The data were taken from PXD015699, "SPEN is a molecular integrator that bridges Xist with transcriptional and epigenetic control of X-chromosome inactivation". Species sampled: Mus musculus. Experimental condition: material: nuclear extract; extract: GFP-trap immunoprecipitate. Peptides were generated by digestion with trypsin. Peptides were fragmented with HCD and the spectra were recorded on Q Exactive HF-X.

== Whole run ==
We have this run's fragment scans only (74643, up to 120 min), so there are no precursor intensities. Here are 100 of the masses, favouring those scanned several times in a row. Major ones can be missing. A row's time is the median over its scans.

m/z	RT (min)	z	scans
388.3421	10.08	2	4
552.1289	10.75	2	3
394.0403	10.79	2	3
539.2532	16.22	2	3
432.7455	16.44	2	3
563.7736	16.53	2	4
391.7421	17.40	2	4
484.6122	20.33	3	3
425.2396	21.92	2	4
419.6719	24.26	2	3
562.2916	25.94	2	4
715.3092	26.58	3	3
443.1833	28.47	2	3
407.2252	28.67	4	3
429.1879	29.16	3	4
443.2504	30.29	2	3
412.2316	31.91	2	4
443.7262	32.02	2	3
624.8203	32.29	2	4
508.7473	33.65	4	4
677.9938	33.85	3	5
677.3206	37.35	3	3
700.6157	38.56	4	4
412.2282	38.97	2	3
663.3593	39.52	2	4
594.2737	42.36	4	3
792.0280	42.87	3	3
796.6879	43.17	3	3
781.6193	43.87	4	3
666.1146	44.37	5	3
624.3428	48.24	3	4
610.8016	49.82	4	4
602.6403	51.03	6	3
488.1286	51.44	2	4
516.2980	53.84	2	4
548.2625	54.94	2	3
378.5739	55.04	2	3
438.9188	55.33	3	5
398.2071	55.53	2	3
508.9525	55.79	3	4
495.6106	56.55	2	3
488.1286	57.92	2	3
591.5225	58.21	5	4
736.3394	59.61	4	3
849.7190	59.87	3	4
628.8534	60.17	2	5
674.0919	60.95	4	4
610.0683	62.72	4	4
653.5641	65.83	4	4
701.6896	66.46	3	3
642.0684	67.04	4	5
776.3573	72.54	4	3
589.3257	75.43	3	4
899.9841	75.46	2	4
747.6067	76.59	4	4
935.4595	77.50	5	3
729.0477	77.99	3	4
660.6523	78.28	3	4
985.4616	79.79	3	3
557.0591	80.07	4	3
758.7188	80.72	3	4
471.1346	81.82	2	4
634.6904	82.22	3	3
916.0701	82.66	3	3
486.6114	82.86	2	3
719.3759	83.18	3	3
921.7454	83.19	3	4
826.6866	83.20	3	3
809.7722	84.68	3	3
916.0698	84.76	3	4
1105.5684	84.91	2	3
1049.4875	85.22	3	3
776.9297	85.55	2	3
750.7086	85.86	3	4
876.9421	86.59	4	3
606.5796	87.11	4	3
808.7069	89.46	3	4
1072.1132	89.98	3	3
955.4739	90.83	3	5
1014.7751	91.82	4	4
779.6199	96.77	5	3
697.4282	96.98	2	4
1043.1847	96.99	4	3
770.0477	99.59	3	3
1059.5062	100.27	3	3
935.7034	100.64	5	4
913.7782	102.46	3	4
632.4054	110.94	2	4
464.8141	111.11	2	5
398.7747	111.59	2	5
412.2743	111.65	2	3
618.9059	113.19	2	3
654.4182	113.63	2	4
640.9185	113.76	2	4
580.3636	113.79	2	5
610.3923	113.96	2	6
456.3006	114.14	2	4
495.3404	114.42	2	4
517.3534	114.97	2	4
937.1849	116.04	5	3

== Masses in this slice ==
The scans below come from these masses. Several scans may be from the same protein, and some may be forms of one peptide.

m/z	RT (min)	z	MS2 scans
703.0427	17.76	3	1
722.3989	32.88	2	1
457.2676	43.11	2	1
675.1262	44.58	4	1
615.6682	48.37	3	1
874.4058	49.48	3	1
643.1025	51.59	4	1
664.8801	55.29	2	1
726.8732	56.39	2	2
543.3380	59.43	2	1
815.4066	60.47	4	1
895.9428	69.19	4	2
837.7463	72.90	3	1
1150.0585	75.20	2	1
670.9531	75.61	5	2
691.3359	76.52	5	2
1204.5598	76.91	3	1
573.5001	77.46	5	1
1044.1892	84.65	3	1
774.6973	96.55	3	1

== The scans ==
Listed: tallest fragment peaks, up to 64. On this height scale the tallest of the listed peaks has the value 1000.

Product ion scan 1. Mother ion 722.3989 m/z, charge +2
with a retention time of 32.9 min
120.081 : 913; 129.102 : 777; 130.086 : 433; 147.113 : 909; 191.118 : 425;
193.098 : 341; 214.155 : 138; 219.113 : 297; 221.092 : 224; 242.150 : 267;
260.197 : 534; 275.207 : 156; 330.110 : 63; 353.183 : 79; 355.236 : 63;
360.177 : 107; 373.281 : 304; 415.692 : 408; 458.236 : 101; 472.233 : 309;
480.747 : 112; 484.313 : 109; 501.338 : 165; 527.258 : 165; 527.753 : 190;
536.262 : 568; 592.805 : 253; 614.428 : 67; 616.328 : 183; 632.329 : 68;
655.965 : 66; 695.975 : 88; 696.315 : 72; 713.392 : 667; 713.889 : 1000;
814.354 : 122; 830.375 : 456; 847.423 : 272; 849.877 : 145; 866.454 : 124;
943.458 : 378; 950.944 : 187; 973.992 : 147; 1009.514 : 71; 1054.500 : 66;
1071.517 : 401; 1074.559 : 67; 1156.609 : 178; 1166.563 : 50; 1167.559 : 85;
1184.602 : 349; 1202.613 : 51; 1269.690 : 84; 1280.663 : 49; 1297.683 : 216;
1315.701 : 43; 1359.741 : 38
Proposed peptide: QRESSNQIQLLK
Confidence in the match: 90%
Lower-ranked matches: none found
Peak assignments:
713.889: p-NH3++
147.113: y1+
129.102: y1-H2O+
713.392: p-H2O++
536.262: b9++
260.197: y2+
830.375: b7+
130.086: y1-NH3+
415.692: b7++
1071.517: b9+
943.458: b8+
1184.602: b10+
472.233: b8++
373.281: y3+
242.150: internal QI
592.805: b10++
1297.683: b11+
527.753: b9-NH3++
1156.609: a10+
527.258: b9-H2O++
501.338: y4+
214.155: internal QI-CO
484.313: y4-NH3+
1269.690: a11+
614.428: y5+
1054.500: b9-NH3+
355.236: internal IQL
1280.663: b11-NH3+

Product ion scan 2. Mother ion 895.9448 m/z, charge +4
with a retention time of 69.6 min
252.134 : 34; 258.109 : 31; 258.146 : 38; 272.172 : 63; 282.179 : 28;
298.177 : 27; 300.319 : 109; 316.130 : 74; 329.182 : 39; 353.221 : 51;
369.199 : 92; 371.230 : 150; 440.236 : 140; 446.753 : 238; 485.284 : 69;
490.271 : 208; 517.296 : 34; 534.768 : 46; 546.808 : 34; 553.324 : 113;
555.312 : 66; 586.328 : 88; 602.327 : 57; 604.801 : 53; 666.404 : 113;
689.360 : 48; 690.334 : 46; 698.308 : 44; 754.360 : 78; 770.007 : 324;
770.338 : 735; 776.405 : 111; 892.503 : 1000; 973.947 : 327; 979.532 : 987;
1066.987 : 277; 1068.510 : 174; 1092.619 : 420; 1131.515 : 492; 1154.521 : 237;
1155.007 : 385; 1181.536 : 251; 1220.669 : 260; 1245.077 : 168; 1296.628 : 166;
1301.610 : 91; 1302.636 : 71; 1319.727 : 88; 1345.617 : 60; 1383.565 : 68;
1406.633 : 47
Proposed peptide: KLEPSPESEAVEKDEDYWEVQISPELLAHGR
Confidence in the match: 99%
Lower-ranked matches: none found
Peak assignments:
892.503: y8+
979.532: y9+
1131.515: b19++
1092.619: y10+
973.947: b17++
1066.987: b18++
1220.669: y11+
446.753: y8++
490.271: y9++
1068.510: b10+
1245.077: b21++
1296.628: b12+
371.230: b3+
440.236: y4+
553.324: y5+
666.404: y6+
369.199: y3+
1301.610: b22++
1319.727: y12+
316.130: internal WE
555.312: b5+
602.327: y11-NH3++
353.221: b3-H2O+
534.768: b10++
329.182: internal QIS
258.146: internal EK
546.808: y10++
298.177: y8+++

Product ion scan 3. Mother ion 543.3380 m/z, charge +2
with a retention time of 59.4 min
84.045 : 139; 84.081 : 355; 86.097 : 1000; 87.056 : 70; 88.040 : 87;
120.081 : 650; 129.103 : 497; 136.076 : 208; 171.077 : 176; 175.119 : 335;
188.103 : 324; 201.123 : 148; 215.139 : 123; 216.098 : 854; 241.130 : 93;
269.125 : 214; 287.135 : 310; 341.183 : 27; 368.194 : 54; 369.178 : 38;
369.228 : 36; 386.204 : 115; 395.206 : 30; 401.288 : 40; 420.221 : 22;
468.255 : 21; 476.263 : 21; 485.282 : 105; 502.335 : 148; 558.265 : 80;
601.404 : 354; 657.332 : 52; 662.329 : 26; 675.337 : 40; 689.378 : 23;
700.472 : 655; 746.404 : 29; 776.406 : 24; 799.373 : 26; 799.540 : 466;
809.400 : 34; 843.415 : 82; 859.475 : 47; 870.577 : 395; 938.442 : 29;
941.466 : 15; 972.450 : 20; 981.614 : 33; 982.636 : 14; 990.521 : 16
Proposed peptide: NTAVVVTLLR
Confidence in the match: 99%
Lower-ranked matches: none found
Peak assignments:
86.097: Imm-L/I
216.098: b2+
700.472: y6+
799.540: y7+
870.577: y8+
601.404: y5+
175.119: y1+
188.103: a2+
287.135: b3+
269.125: b3-H2O+
502.335: y4+
201.123: internal VT
215.139: internal TL
386.204: b4+
87.056: a1+
368.194: b4-H2O+
401.288: y3+
369.178: b4-NH3+

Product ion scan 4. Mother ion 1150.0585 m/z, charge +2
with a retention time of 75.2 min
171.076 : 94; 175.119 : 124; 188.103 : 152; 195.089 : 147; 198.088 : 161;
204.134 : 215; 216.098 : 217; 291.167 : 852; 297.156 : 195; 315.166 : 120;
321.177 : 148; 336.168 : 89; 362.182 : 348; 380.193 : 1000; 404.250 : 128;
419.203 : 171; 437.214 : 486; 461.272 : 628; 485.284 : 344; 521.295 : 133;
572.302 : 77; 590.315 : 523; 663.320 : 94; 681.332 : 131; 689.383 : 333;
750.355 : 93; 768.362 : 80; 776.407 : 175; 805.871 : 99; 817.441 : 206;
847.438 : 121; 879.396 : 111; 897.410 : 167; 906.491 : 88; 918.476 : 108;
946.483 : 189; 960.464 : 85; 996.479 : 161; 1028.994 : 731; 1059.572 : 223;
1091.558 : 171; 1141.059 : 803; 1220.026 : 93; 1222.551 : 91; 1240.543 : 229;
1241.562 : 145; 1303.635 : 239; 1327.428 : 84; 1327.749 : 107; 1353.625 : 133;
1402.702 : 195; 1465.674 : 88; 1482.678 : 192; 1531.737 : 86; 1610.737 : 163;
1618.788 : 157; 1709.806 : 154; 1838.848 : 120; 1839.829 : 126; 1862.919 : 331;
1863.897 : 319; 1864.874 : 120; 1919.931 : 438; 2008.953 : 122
Proposed peptide: ELHGPFSEVEDLEQVEGISGK
Confidence in the match: 99%
Lower-ranked matches: none found
Peak assignments:
380.193: b3+
291.167: y3+
1141.059: p-H2O++
1028.994: y19++
461.272: y5+
590.315: y6+
437.214: b4+
1919.931: y18+
362.182: b3-H2O+
689.383: y7+
1862.919: y17+
1303.635: y12+
1240.543: b11+
1059.572: y10+
204.134: y2+
817.441: y8+
1402.702: y13+
1482.678: b13+
946.483: y9+
419.203: b4-H2O+
897.410: b8+
1610.737: b14+
996.479: b9+
1618.788: y15+
1709.806: b15+
195.089: internal HG
1353.625: b12+
681.332: b6+
404.250: y4+
2008.953: b18+
315.166: internal GISG
1838.848: b16+
879.396: b8-H2O+
805.871: b14++
663.320: b6-H2O+
750.355: b7-H2O+
1531.737: y14+
960.464: y18++
768.362: b7+
572.302: y6-H2O+

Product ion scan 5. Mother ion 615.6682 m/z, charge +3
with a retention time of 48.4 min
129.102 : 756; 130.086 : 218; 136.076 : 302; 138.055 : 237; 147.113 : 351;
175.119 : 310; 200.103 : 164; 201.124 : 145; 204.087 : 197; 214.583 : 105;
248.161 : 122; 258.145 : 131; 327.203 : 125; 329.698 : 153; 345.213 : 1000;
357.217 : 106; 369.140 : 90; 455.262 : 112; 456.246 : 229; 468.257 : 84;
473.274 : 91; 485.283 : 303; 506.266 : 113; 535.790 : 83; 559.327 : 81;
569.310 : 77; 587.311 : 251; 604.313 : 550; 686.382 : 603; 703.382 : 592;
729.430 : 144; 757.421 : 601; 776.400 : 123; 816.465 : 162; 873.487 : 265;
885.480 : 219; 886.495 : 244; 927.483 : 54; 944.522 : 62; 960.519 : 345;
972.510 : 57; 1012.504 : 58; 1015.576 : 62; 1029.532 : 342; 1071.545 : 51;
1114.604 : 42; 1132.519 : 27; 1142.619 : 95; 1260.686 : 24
Proposed peptide: SLRETVAQSGLVMQPTK
Confidence in the match: 99%
Lower-ranked matches: none found
Peak assignments:
345.213: y3+
129.102: y1-H2O+
686.382: b6+
757.421: b7+
703.382: y6+
604.313: y5+
147.113: y1+
960.519: y9+
1029.532: b10+
873.487: y8+
587.311: b5+
456.246: y4-NH3+
885.480: b8+
130.086: y1-NH3+
200.103: internal AQ
816.465: y7+
201.124: b2+
729.430: a7+
258.145: internal SGL
327.203: y3-H2O+
248.161: y2+
506.266: b10-H2O++
455.262: y4-H2O+
1142.619: b11+
473.274: y4+
468.257: b4-H2O+
535.790: y10-H2O++
569.310: b5-H2O+
944.522: a9+
1012.504: b10-NH3+
972.510: b9+
1071.545: y10-NH3+

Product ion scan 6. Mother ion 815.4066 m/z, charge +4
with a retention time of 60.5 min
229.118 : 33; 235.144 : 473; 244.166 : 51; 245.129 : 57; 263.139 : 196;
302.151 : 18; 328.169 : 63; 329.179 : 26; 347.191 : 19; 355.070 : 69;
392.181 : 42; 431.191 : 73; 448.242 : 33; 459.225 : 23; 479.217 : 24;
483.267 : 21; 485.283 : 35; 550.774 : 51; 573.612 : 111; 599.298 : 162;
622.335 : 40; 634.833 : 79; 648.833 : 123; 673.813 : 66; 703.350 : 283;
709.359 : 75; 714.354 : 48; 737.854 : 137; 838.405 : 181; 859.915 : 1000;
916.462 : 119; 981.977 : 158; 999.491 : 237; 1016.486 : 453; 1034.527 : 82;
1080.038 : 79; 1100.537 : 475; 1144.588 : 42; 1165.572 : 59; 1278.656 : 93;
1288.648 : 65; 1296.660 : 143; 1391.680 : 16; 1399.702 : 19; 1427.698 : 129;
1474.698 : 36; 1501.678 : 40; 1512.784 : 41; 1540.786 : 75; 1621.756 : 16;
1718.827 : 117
Proposed peptide: YVESPRVPGDPVMIPFGEGSKPSEPSATEAK
Confidence in the match: 99%
Lower-ranked matches: none found
Peak assignments:
859.915: y17++
1100.537: b10+
235.144: a2+
1016.486: y10+
999.491: y29+++
263.139: b2+
599.298: b11++
981.977: y19++
1296.660: b12+
737.854: y15++
1427.698: b13+
648.833: b12++
916.462: y18++
1718.827: y17+
573.612: y17+++
1278.656: b12-H2O+
1080.038: y21++
1540.786: b14+
431.191: internal PFGE
1288.648: y13+
328.169: internal PVM
245.129: b2-H2O+
550.774: b10++
714.354: b13++
392.181: b3+
1144.588: y11+
1512.784: a14+
622.335: internal PRVPGD
1474.698: y15+
448.242: y4+
229.118: internal VE
329.179: y3-H2O+
479.217: b4+
1399.702: a13+
347.191: y3+
302.151: internal PFG
1621.756: y16+

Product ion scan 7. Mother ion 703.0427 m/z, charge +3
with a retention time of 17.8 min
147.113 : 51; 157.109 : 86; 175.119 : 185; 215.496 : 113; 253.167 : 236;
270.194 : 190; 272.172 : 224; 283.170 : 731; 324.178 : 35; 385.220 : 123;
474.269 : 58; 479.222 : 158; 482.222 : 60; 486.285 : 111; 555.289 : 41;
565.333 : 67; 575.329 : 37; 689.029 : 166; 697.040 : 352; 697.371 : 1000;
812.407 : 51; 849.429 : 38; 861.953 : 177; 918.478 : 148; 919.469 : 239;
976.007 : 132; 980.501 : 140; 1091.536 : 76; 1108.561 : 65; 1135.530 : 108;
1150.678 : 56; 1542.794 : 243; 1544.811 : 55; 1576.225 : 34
Proposed peptide: IRDKGTTQVQGGTAEHRPR
Confidence in the match: 90%
Lower-ranked matches: none found
Peak assignments:
697.371: p-NH3+++
283.170: y4++
697.040: p-H2O+++
1542.794: b15+
919.469: y17++
253.167: b2-NH3+
272.172: y2+
270.194: b2+
175.119: y1+
861.953: y16++
918.478: b17++
980.501: y9+
385.220: b3+
157.109: y1-H2O+
1091.536: y10-NH3+
565.333: y4+
1108.561: y10+
849.429: y7-NH3+

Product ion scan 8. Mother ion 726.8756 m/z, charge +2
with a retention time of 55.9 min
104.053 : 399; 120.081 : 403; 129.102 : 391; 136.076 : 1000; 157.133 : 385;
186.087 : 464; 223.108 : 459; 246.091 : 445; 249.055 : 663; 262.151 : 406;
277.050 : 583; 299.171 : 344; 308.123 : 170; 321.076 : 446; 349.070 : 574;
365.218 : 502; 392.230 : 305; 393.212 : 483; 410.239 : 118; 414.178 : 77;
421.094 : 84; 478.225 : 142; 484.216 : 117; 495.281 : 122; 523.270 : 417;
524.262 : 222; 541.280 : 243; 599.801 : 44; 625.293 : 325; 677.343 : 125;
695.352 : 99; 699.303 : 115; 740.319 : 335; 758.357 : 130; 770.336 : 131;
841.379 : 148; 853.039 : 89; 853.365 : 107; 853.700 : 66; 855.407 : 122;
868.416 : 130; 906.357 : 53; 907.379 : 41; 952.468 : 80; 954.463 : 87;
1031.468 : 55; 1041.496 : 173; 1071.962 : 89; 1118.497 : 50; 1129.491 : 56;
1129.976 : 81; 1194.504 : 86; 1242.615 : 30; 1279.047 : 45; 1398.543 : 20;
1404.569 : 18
Proposed peptide: ANLLSLAASQHSGPS
Confidence in the match: 90%
Lower-ranked matches: none found
Peak assignments:
186.087: b2+
299.171: b3+
1041.496: y11+
841.379: y9+
770.336: y8+
484.216: y5+
699.303: y7+
954.463: y10+

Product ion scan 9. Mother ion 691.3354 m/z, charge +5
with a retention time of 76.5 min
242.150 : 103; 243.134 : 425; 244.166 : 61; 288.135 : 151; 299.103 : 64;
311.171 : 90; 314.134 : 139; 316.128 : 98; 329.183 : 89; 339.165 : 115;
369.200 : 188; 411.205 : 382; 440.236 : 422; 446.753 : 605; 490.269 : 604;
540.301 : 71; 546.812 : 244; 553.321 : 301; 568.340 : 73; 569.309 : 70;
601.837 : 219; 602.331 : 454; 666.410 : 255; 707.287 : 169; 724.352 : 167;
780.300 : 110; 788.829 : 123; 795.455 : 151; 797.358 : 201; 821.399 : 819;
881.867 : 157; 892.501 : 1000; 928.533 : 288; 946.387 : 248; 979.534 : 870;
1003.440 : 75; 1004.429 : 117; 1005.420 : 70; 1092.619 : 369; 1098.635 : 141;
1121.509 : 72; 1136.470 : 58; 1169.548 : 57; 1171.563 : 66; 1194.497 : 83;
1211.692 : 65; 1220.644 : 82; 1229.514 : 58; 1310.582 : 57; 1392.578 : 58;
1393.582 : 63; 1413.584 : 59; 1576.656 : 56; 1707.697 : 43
Against scan 2, this peptide measures about 128.11 Da lighter. Recurring here: that scan's y5+, y6+, y8+, y8++, y9+, y9++, y10+ and y10++.
Proposed peptide: LEPSPESEAVEKDEDYWEVQISPELLAHGR
Confidence in the match: 90%
Lower-ranked matches: none found
Peak assignments:
892.501: y8+
979.534: y9+
446.753: y8++
490.269: y9++
602.331: y11-NH3++
243.134: b2+
440.236: y4+
1092.619: y10+
553.321: y5+
666.410: y6+
546.812: y10++
601.837: y11-H2O++
369.200: y3+
795.455: y7+
288.135: internal WE-CO
314.134: internal EPS
242.150: internal QI
316.128: internal WE
311.171: internal QIS-H2O
329.183: internal QIS

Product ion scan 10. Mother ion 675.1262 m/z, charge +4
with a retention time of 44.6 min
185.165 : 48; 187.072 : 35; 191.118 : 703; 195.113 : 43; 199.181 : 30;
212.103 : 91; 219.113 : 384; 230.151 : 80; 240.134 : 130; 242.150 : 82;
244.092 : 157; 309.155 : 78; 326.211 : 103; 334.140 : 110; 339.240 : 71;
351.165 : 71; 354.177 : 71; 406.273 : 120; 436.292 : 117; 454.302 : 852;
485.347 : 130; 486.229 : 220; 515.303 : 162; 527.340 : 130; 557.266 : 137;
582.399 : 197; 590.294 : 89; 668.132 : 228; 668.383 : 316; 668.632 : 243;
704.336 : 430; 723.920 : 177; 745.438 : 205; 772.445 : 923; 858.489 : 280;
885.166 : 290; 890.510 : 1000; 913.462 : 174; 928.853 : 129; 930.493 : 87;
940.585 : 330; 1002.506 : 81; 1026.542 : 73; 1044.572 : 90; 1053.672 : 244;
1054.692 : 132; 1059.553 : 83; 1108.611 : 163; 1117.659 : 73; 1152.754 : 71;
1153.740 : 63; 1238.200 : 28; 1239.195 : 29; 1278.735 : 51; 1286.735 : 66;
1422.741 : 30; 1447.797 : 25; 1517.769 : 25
Proposed peptide: EKENTPTILQPPASYSGTVAKPLKK
Confidence in the match: 90%
Lower-ranked matches: none found
Peak assignments:
772.445: y15++
723.920: y14++
913.462: b8+
515.303: y15+++
240.134: b2-H2O+
485.347: y4+
230.151: a2+
1026.542: b9+
1278.735: y12+

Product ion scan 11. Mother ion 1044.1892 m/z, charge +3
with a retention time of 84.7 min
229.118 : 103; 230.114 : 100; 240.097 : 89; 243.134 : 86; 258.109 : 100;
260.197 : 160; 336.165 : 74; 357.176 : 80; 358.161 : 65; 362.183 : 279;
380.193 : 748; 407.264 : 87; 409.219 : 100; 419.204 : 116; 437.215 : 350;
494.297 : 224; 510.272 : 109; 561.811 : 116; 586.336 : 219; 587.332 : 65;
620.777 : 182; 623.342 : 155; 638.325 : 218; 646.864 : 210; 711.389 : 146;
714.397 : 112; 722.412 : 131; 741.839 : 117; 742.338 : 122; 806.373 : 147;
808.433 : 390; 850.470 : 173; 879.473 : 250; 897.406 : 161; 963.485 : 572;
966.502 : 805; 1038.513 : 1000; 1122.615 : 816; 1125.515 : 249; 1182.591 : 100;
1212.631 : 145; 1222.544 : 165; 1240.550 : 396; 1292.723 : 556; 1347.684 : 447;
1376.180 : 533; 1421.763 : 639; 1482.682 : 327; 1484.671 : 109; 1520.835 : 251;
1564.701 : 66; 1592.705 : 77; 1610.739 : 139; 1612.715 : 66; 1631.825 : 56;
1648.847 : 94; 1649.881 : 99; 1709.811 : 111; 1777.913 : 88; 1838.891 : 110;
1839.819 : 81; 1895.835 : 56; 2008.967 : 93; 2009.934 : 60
Compared with scan 4, this peptide measures about 831.44 Da heavier. Recurring here: scan 4's b3+, b4+, b8+, b11+, b13+, b14+, b15+ and b18+. Shifted by that mass: that scan's y3+ to 1122.615 (y10+ here), y5+ to 1292.723 (y12+ here), y6+ to 1421.763 (y13+ here), y7+ to 1520.835 (y14+ here), y9+ to 1777.913 (y16+ here).
Proposed peptide: ELHGPFSEVEDLEQVEGISGKQVESFLK
Confidence in the match: 99%
Lower-ranked matches: none found
Peak assignments:
1038.513: p-NH3+++
1122.615: y10+
380.193: b3+
1421.763: y13+
963.485: y26+++
1292.723: y12+
1376.180: y25++
1347.684: y24++
1240.550: b11+
437.215: b4+
1482.682: b13+
362.183: b3-H2O+
1520.835: y14+
1125.515: b10+
494.297: y4+
646.864: y12++
620.777: b11++
850.470: y7+
1222.544: b11-H2O+
897.406: b8+
260.197: y2+
623.342: y5+
711.389: y13++
1610.739: b14+
722.412: y6+
742.338: b13++ iso1
741.839: b13++
561.811: y10++
419.204: b4-H2O+
1709.811: b15+
229.118: internal EV
409.219: a4+
230.114: internal EQ-CO
258.109: internal EQ
2008.967: b18+
240.097: internal EQ-H2O
1777.913: y16+
407.264: y3+
243.134: b2+
357.176: internal EQV
1592.705: b14-H2O+
358.161: internal EVE

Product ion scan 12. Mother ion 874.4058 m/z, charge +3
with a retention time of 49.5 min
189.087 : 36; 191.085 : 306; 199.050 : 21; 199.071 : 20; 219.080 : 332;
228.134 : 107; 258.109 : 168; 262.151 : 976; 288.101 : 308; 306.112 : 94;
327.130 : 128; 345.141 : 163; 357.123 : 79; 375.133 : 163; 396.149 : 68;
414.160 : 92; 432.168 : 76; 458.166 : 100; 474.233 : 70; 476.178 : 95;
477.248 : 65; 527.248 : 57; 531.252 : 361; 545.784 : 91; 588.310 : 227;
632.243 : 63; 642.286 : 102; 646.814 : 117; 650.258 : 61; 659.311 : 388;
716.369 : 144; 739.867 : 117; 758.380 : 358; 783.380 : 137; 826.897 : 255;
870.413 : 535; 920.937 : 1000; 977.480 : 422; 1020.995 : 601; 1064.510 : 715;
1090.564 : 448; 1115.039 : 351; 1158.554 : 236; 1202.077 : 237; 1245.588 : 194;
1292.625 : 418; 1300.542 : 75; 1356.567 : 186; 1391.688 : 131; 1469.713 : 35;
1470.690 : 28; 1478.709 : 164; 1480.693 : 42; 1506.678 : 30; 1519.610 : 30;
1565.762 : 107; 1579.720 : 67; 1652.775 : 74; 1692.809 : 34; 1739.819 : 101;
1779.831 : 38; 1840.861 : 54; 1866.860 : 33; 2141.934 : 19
Proposed peptide: MSSSTSSLTSSSSVSDGFKVQGPDSR
Confidence in the match: 99%
Lower-ranked matches: none found
Peak assignments:
920.937: y18++
262.151: y2+
1064.510: y21++
1020.995: y20++
870.413: y17++
1090.564: y10+
977.480: y19++
1292.625: y12+
659.311: y6+
531.252: y5+
758.380: y7+
1115.039: y22++
219.080: b2+
288.101: b3-H2O+
191.085: a2+
826.897: y16++
1202.077: y24++
1158.554: y23++
1245.588: y25++
375.133: b4-H2O+
783.380: y15++
1391.688: y13+
646.814: y12++
739.867: y14++
228.134: internal VQ
1565.762: y15+
642.286: y6-NH3+
1739.819: y17+
476.178: b5-H2O+
306.112: b3+
545.784: y10++
1652.775: y16+
474.233: y4+
1840.861: y18+
189.087: internal ST

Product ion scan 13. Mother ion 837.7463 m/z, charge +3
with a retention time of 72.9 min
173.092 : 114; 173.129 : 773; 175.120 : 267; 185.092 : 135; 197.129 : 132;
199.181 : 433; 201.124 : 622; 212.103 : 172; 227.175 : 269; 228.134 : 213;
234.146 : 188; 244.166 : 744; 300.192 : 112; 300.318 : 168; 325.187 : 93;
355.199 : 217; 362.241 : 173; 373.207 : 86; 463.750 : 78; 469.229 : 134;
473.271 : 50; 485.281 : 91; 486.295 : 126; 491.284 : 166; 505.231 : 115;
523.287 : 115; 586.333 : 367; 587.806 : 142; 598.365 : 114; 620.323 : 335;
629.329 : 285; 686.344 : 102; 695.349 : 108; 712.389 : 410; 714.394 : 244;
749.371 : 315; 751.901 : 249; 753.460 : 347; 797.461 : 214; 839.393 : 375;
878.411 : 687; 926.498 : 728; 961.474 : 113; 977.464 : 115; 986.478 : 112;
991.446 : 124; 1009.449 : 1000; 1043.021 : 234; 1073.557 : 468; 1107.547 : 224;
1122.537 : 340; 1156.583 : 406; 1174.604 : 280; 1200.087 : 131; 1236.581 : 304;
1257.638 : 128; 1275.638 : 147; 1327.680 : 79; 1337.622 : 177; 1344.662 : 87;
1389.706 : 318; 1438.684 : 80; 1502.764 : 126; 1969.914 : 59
Proposed peptide: LLEDRVAEFTTNLMEEEEKSK
Confidence in the match: 99%
Lower-ranked matches: none found
Peak assignments:
1009.449: y8+
926.498: b8+
878.411: y7+
1073.557: b9+
199.181: a2+
1156.583: b10-H2O+
1122.537: y9+
620.323: y5+
1389.706: b12+
749.371: y6+
1236.581: y10+
629.329: b11-H2O++
1174.604: b10+
227.175: b2+
751.901: b13++
355.199: b6-NH3++
797.461: b7+
228.134: internal NL
234.146: y2+
1337.622: y11+
362.241: y3+
491.284: y4+
1275.638: b11+
587.806: b10++
1257.638: b11-H2O+
1502.764: b13+
991.446: y8-H2O+
505.231: y8++
695.349: b12++
686.344: b12-H2O++
1438.684: y12+
463.750: b8++
473.271: y4-H2O+

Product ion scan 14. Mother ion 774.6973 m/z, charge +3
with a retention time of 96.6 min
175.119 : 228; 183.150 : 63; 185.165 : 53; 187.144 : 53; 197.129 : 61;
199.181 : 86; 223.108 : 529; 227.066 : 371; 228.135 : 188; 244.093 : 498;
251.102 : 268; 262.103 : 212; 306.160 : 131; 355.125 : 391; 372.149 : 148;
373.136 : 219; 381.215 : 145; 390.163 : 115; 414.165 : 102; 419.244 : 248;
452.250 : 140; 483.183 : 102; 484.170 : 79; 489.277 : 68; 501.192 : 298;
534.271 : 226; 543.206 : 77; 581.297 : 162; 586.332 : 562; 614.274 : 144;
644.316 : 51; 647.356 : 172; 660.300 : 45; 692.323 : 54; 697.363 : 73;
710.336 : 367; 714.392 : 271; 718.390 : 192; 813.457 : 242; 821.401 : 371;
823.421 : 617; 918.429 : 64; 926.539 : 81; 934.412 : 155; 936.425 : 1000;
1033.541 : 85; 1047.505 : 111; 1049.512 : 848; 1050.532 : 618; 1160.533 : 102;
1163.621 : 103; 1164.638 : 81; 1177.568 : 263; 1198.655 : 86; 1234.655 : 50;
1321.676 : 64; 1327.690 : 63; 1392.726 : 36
Proposed peptide: SYYEANDSASAINIIEEAFSK
Confidence in the match: 99%
Lower-ranked matches: none found
Peak assignments:
1050.532: y9+
823.421: y7+
223.108: a2+
710.336: y6+
251.102: b2+
581.297: y5+
381.215: y3+
452.250: y4+
1163.621: y10+
414.165: b3+
543.206: b4+
1321.676: y12+
692.323: y6-H2O+
1234.655: y11+
1392.726: y13+

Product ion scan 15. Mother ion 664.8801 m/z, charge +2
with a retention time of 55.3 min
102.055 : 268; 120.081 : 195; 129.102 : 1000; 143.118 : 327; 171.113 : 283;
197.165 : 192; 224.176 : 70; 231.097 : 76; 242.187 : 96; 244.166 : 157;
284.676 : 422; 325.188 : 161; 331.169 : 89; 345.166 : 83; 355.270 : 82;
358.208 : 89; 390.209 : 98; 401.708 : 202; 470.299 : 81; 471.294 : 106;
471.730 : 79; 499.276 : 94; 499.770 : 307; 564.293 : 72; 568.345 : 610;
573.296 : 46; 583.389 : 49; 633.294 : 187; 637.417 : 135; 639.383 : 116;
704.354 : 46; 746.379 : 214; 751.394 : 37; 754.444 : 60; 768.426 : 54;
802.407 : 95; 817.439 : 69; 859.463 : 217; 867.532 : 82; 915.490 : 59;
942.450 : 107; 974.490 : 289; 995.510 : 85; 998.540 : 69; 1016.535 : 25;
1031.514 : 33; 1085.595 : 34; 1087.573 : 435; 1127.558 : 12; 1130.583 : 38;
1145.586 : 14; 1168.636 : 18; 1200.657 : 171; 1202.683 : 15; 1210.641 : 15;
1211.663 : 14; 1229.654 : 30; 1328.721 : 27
Proposed peptide: KLLDLLNEGSAR
Confidence in the match: 99%
Lower-ranked matches: none found
Peak assignments:
1087.573: y10+
974.490: y9+
102.055: Imm-E
859.463: y8+
746.379: y7+
633.294: y6+
1200.657: y11+
390.209: y4+
242.187: b2+
355.270: b3+
470.299: b4+
224.176: b2-H2O+

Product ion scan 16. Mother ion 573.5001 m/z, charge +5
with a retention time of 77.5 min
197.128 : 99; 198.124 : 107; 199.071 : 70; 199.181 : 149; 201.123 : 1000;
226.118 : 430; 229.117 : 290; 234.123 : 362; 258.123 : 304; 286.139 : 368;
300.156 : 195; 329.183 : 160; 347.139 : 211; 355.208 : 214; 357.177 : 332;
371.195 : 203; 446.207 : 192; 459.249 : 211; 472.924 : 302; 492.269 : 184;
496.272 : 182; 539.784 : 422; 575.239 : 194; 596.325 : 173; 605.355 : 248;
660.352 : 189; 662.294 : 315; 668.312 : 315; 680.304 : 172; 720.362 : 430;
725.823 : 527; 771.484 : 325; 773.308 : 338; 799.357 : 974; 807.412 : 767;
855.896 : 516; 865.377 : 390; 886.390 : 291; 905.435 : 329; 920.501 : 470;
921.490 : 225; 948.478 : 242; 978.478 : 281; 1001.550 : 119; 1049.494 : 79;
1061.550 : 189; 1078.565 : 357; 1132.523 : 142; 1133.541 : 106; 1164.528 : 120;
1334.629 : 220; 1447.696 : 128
Proposed peptide: VADALANAAGHLDDLPGALSALSDLHAHK
Confidence in the match: 90%
Lower-ranked matches: none found
Peak assignments:
807.412: y7+
920.501: y8+
226.118: internal PGA
539.784: y10++
286.139: b3+
1078.565: y10+
357.177: b4+
472.924: y14+++
605.355: y5+
1334.629: b14+
355.208: y3+
459.249: internal LHAH
371.195: internal ADAL
300.156: internal DAL
1061.550: y10-NH3+
660.352: y13++
492.269: y4+
496.272: y9++
596.325: y11++
329.183: a4+
1447.696: b15+

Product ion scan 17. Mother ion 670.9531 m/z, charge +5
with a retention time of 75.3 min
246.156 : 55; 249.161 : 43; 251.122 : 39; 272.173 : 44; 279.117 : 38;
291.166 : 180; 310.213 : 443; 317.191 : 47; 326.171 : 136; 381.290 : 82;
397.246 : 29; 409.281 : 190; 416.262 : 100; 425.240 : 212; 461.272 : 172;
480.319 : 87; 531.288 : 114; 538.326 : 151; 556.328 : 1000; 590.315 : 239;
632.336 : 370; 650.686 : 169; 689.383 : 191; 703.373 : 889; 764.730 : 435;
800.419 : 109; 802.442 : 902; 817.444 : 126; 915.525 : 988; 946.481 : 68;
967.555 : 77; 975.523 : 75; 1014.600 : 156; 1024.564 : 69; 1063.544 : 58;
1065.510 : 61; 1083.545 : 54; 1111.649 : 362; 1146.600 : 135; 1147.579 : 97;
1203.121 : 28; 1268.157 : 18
Against scan 4, this peptide measures about 1051.63 Da heavier. The peaks in common include scan 4's y3+, y5+, y6+, y7+, y8+ and y9+.
Proposed peptide: KAQLIVGWRELHGPFSEVEDLEQVEGISGK
Confidence in the match: 90%
Lower-ranked matches: none found
Peak assignments:
764.730: b20+++
590.315: y6+
689.383: y7+
291.166: y3+
461.272: y5+
1146.600: b20++
817.444: y8+
800.419: y8-NH3+
1024.564: b18++
946.481: y9+
Apparently also in the isolation window: DIPVLVATDVAAR, 2+, precursor 670.38. Ions: y2+ 246.156, y3+ 317.191, b3+ 326.171, y4+ 416.262, b4+ 425.240, y5+ 531.288, b5+ 538.326, y6+ 632.336, y7+ 703.373, y8+ 802.442, y9+ 915.525, y10+ 1014.600, y11+ 1111.649

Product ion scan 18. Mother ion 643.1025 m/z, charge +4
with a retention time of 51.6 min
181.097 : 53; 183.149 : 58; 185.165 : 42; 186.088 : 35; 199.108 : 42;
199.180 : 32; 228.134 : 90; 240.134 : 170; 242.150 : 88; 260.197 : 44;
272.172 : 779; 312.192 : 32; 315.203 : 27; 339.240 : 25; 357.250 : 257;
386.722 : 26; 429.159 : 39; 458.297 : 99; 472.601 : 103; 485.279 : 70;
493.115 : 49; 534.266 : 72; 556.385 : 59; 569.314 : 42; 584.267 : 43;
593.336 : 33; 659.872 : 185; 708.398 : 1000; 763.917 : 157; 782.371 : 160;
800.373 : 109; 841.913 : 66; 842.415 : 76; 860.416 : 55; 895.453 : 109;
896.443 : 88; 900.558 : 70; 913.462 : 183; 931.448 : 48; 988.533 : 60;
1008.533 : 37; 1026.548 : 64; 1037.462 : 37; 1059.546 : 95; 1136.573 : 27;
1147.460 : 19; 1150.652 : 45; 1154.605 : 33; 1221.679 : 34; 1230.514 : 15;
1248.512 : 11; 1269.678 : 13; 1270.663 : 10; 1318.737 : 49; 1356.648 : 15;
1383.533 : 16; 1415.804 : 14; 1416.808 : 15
Compared with scan 10, the neutral mass is about 128.09 Da lighter. Recurring here: scan 10's b8+ and b9+. Shifted by that mass, divided by the ion's charge: that scan's y4+ to 357.250 (y3+ here), y12+ to 1150.652 (y11+ here), y14++ to 659.872 (y13++ here), y15++ to 708.398 (y14++ here), y15+++ to 472.601 (y14+++ here).
Proposed peptide: EKENTPTILQPPASYSGTVAKPLK
Confidence in the match: 90%
Lower-ranked matches: none found
Peak assignments:
708.398: y14++
357.250: y3+
659.872: y13++
913.462: b8+
240.134: b2-H2O+
782.371: b7-H2O+
763.917: y15-NH3++
895.453: b8-H2O+
800.373: b7+
472.601: y14+++
242.150: internal LQ
896.443: b8-NH3+
900.558: y9+
1026.548: b9+
556.385: y5+
181.097: internal TP-H2O
1318.737: y13+
1150.652: y11+
260.197: y2+
584.267: b5-H2O+
199.108: internal TP
1008.533: b9-H2O+
1221.679: y12+
1154.605: b10+
312.192: internal PTI
339.240: y3-H2O+

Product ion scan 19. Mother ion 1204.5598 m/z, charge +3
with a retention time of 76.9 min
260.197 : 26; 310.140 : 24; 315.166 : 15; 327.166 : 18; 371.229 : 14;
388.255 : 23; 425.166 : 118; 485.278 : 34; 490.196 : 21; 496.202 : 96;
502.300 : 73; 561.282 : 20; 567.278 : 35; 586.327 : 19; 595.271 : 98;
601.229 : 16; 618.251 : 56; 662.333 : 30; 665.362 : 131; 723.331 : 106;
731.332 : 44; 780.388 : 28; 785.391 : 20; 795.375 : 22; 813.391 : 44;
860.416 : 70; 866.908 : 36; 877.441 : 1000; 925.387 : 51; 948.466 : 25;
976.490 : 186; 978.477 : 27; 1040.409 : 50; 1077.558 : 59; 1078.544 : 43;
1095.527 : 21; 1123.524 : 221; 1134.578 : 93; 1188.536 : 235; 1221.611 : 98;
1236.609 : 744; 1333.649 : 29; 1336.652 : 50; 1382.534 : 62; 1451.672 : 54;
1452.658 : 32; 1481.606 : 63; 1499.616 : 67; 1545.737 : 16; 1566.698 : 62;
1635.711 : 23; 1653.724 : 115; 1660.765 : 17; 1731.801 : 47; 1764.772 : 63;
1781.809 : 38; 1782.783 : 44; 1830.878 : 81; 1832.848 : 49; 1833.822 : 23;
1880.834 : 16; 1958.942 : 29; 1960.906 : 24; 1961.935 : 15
Proposed peptide: GTSVMVTHYFLPPDDAVQSDDDSGTVPDYNQLK
Confidence in the match: 99%
Lower-ranked matches: none found
Peak assignments:
877.441: y7+
1236.609: b11+
1188.536: y22++
1123.524: b10+
665.362: y5+
425.166: internal PPDD
1653.724: y15+
1221.611: y11+
595.271: internal PPDDAV
496.202: internal PPDDA
1134.578: y10+
1830.878: b17+
502.300: y4+
860.416: y7-NH3+
1764.772: y16-NH3+
1566.698: y14+
1077.558: y9+
618.251: internal PDYNQ
1451.672: y13+
1336.652: y12+
1731.801: b16+
731.332: internal PDYNQL
813.391: b8+
1781.809: y16+
485.278: y4-NH3+
1958.942: b18+
1333.649: b12+
780.388: y6+
260.197: y2+
310.140: internal PPD
1635.711: y15-H2O+
388.255: y3+
795.375: b8-H2O+
490.196: internal PDYN
1095.527: a10+
561.282: internal HYFL
327.166: b4-H2O+
1660.765: b15+
1545.737: b14+
1880.834: y17+
315.166: internal VQS
371.229: y3-NH3+

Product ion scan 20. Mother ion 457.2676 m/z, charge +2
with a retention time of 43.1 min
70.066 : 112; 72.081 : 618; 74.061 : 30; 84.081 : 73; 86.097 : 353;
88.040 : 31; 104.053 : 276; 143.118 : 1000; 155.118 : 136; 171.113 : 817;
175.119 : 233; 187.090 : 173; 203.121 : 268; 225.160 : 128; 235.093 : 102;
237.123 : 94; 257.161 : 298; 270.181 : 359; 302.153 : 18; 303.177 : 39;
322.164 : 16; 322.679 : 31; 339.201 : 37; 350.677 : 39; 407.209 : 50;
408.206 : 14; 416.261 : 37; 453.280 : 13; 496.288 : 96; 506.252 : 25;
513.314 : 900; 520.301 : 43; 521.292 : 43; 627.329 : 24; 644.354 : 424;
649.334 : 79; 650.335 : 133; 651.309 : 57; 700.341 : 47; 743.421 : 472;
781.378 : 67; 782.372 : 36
Proposed peptide: AVVMPLQR
Confidence in the match: 99%
Lower-ranked matches: none found
Peak assignments:
143.118: a2+
513.314: y4+
171.113: b2+
72.081: Imm-V
743.421: y6+
644.354: y5+
270.181: b3+
86.097: Imm-L/I
257.161: y4++
104.053: Imm-M
175.119: y1+
70.066: Imm-P
496.288: y4-NH3+
303.177: y2+
339.201: internal PLQ
416.261: y3+
322.679: y5++
627.329: y5-NH3+

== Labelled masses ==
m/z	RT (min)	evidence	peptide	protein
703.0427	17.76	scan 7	IRDKGTTQVQGGTAEHRPR	Tanc1
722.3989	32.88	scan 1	QRESSNQIQLLK	Kif22
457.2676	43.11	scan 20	AVVMPLQR	Kif22
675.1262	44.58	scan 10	EKENTPTILQPPASYSGTVAKPLKK	Kif22
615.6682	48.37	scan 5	SLRETVAQSGLVMQPTK	Tanc1
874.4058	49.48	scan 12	MSSSTSSLTSSSSVSDGFKVQGPDSR	Tanc1
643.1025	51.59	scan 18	EKENTPTILQPPASYSGTVAKPLK	Kif22
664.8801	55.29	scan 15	KLLDLLNEGSAR	Kif22
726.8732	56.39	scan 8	ANLLSLAASQHSGPS	Kif22
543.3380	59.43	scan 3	NTAVVVTLLR	Tanc1
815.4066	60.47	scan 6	YVESPRVPGDPVMIPFGEGSKPSEPSATEAK	Tanc1
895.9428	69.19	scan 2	KLEPSPESEAVEKDEDYWEVQISPELLAHGR	Kif22
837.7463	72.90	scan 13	LLEDRVAEFTTNLMEEEEKSK	Myh9
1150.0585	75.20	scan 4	ELHGPFSEVEDLEQVEGISGK	Kif22
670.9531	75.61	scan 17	KAQLIVGWRELHGPFSEVEDLEQVEGISGK	Kif22
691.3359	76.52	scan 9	LEPSPESEAVEKDEDYWEVQISPELLAHGR	Kif22
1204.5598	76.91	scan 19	GTSVMVTHYFLPPDDAVQSDDDSGTVPDYNQLK	Hcfc1
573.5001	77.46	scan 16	VADALANAAGHLDDLPGALSALSDLHAHK	a variant or close relative of Hba
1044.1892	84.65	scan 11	ELHGPFSEVEDLEQVEGISGKQVESFLK	Kif22
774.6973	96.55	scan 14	SYYEANDSASAINIIEEAFSK	Gtf3c3

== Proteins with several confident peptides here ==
- Scans 1, 2, 4, 8, 9, 10, 11, 15, 17, 18 and 20: 11 peptides of Kinesin-like protein KIF22 (Kif22, Q3V300). These scans cover residues 501-533, 537-548, 554-584, 586-597 and 609-660 of its 660 residues.
- Scans 3, 5, 6, 7 and 12: 5 peptides of Protein TANC1 (Tanc1, Q0VGY8). These scans cover residues 91-121, 1253-1262, 1510-1526 and 1672-1716 of its 1856 residues.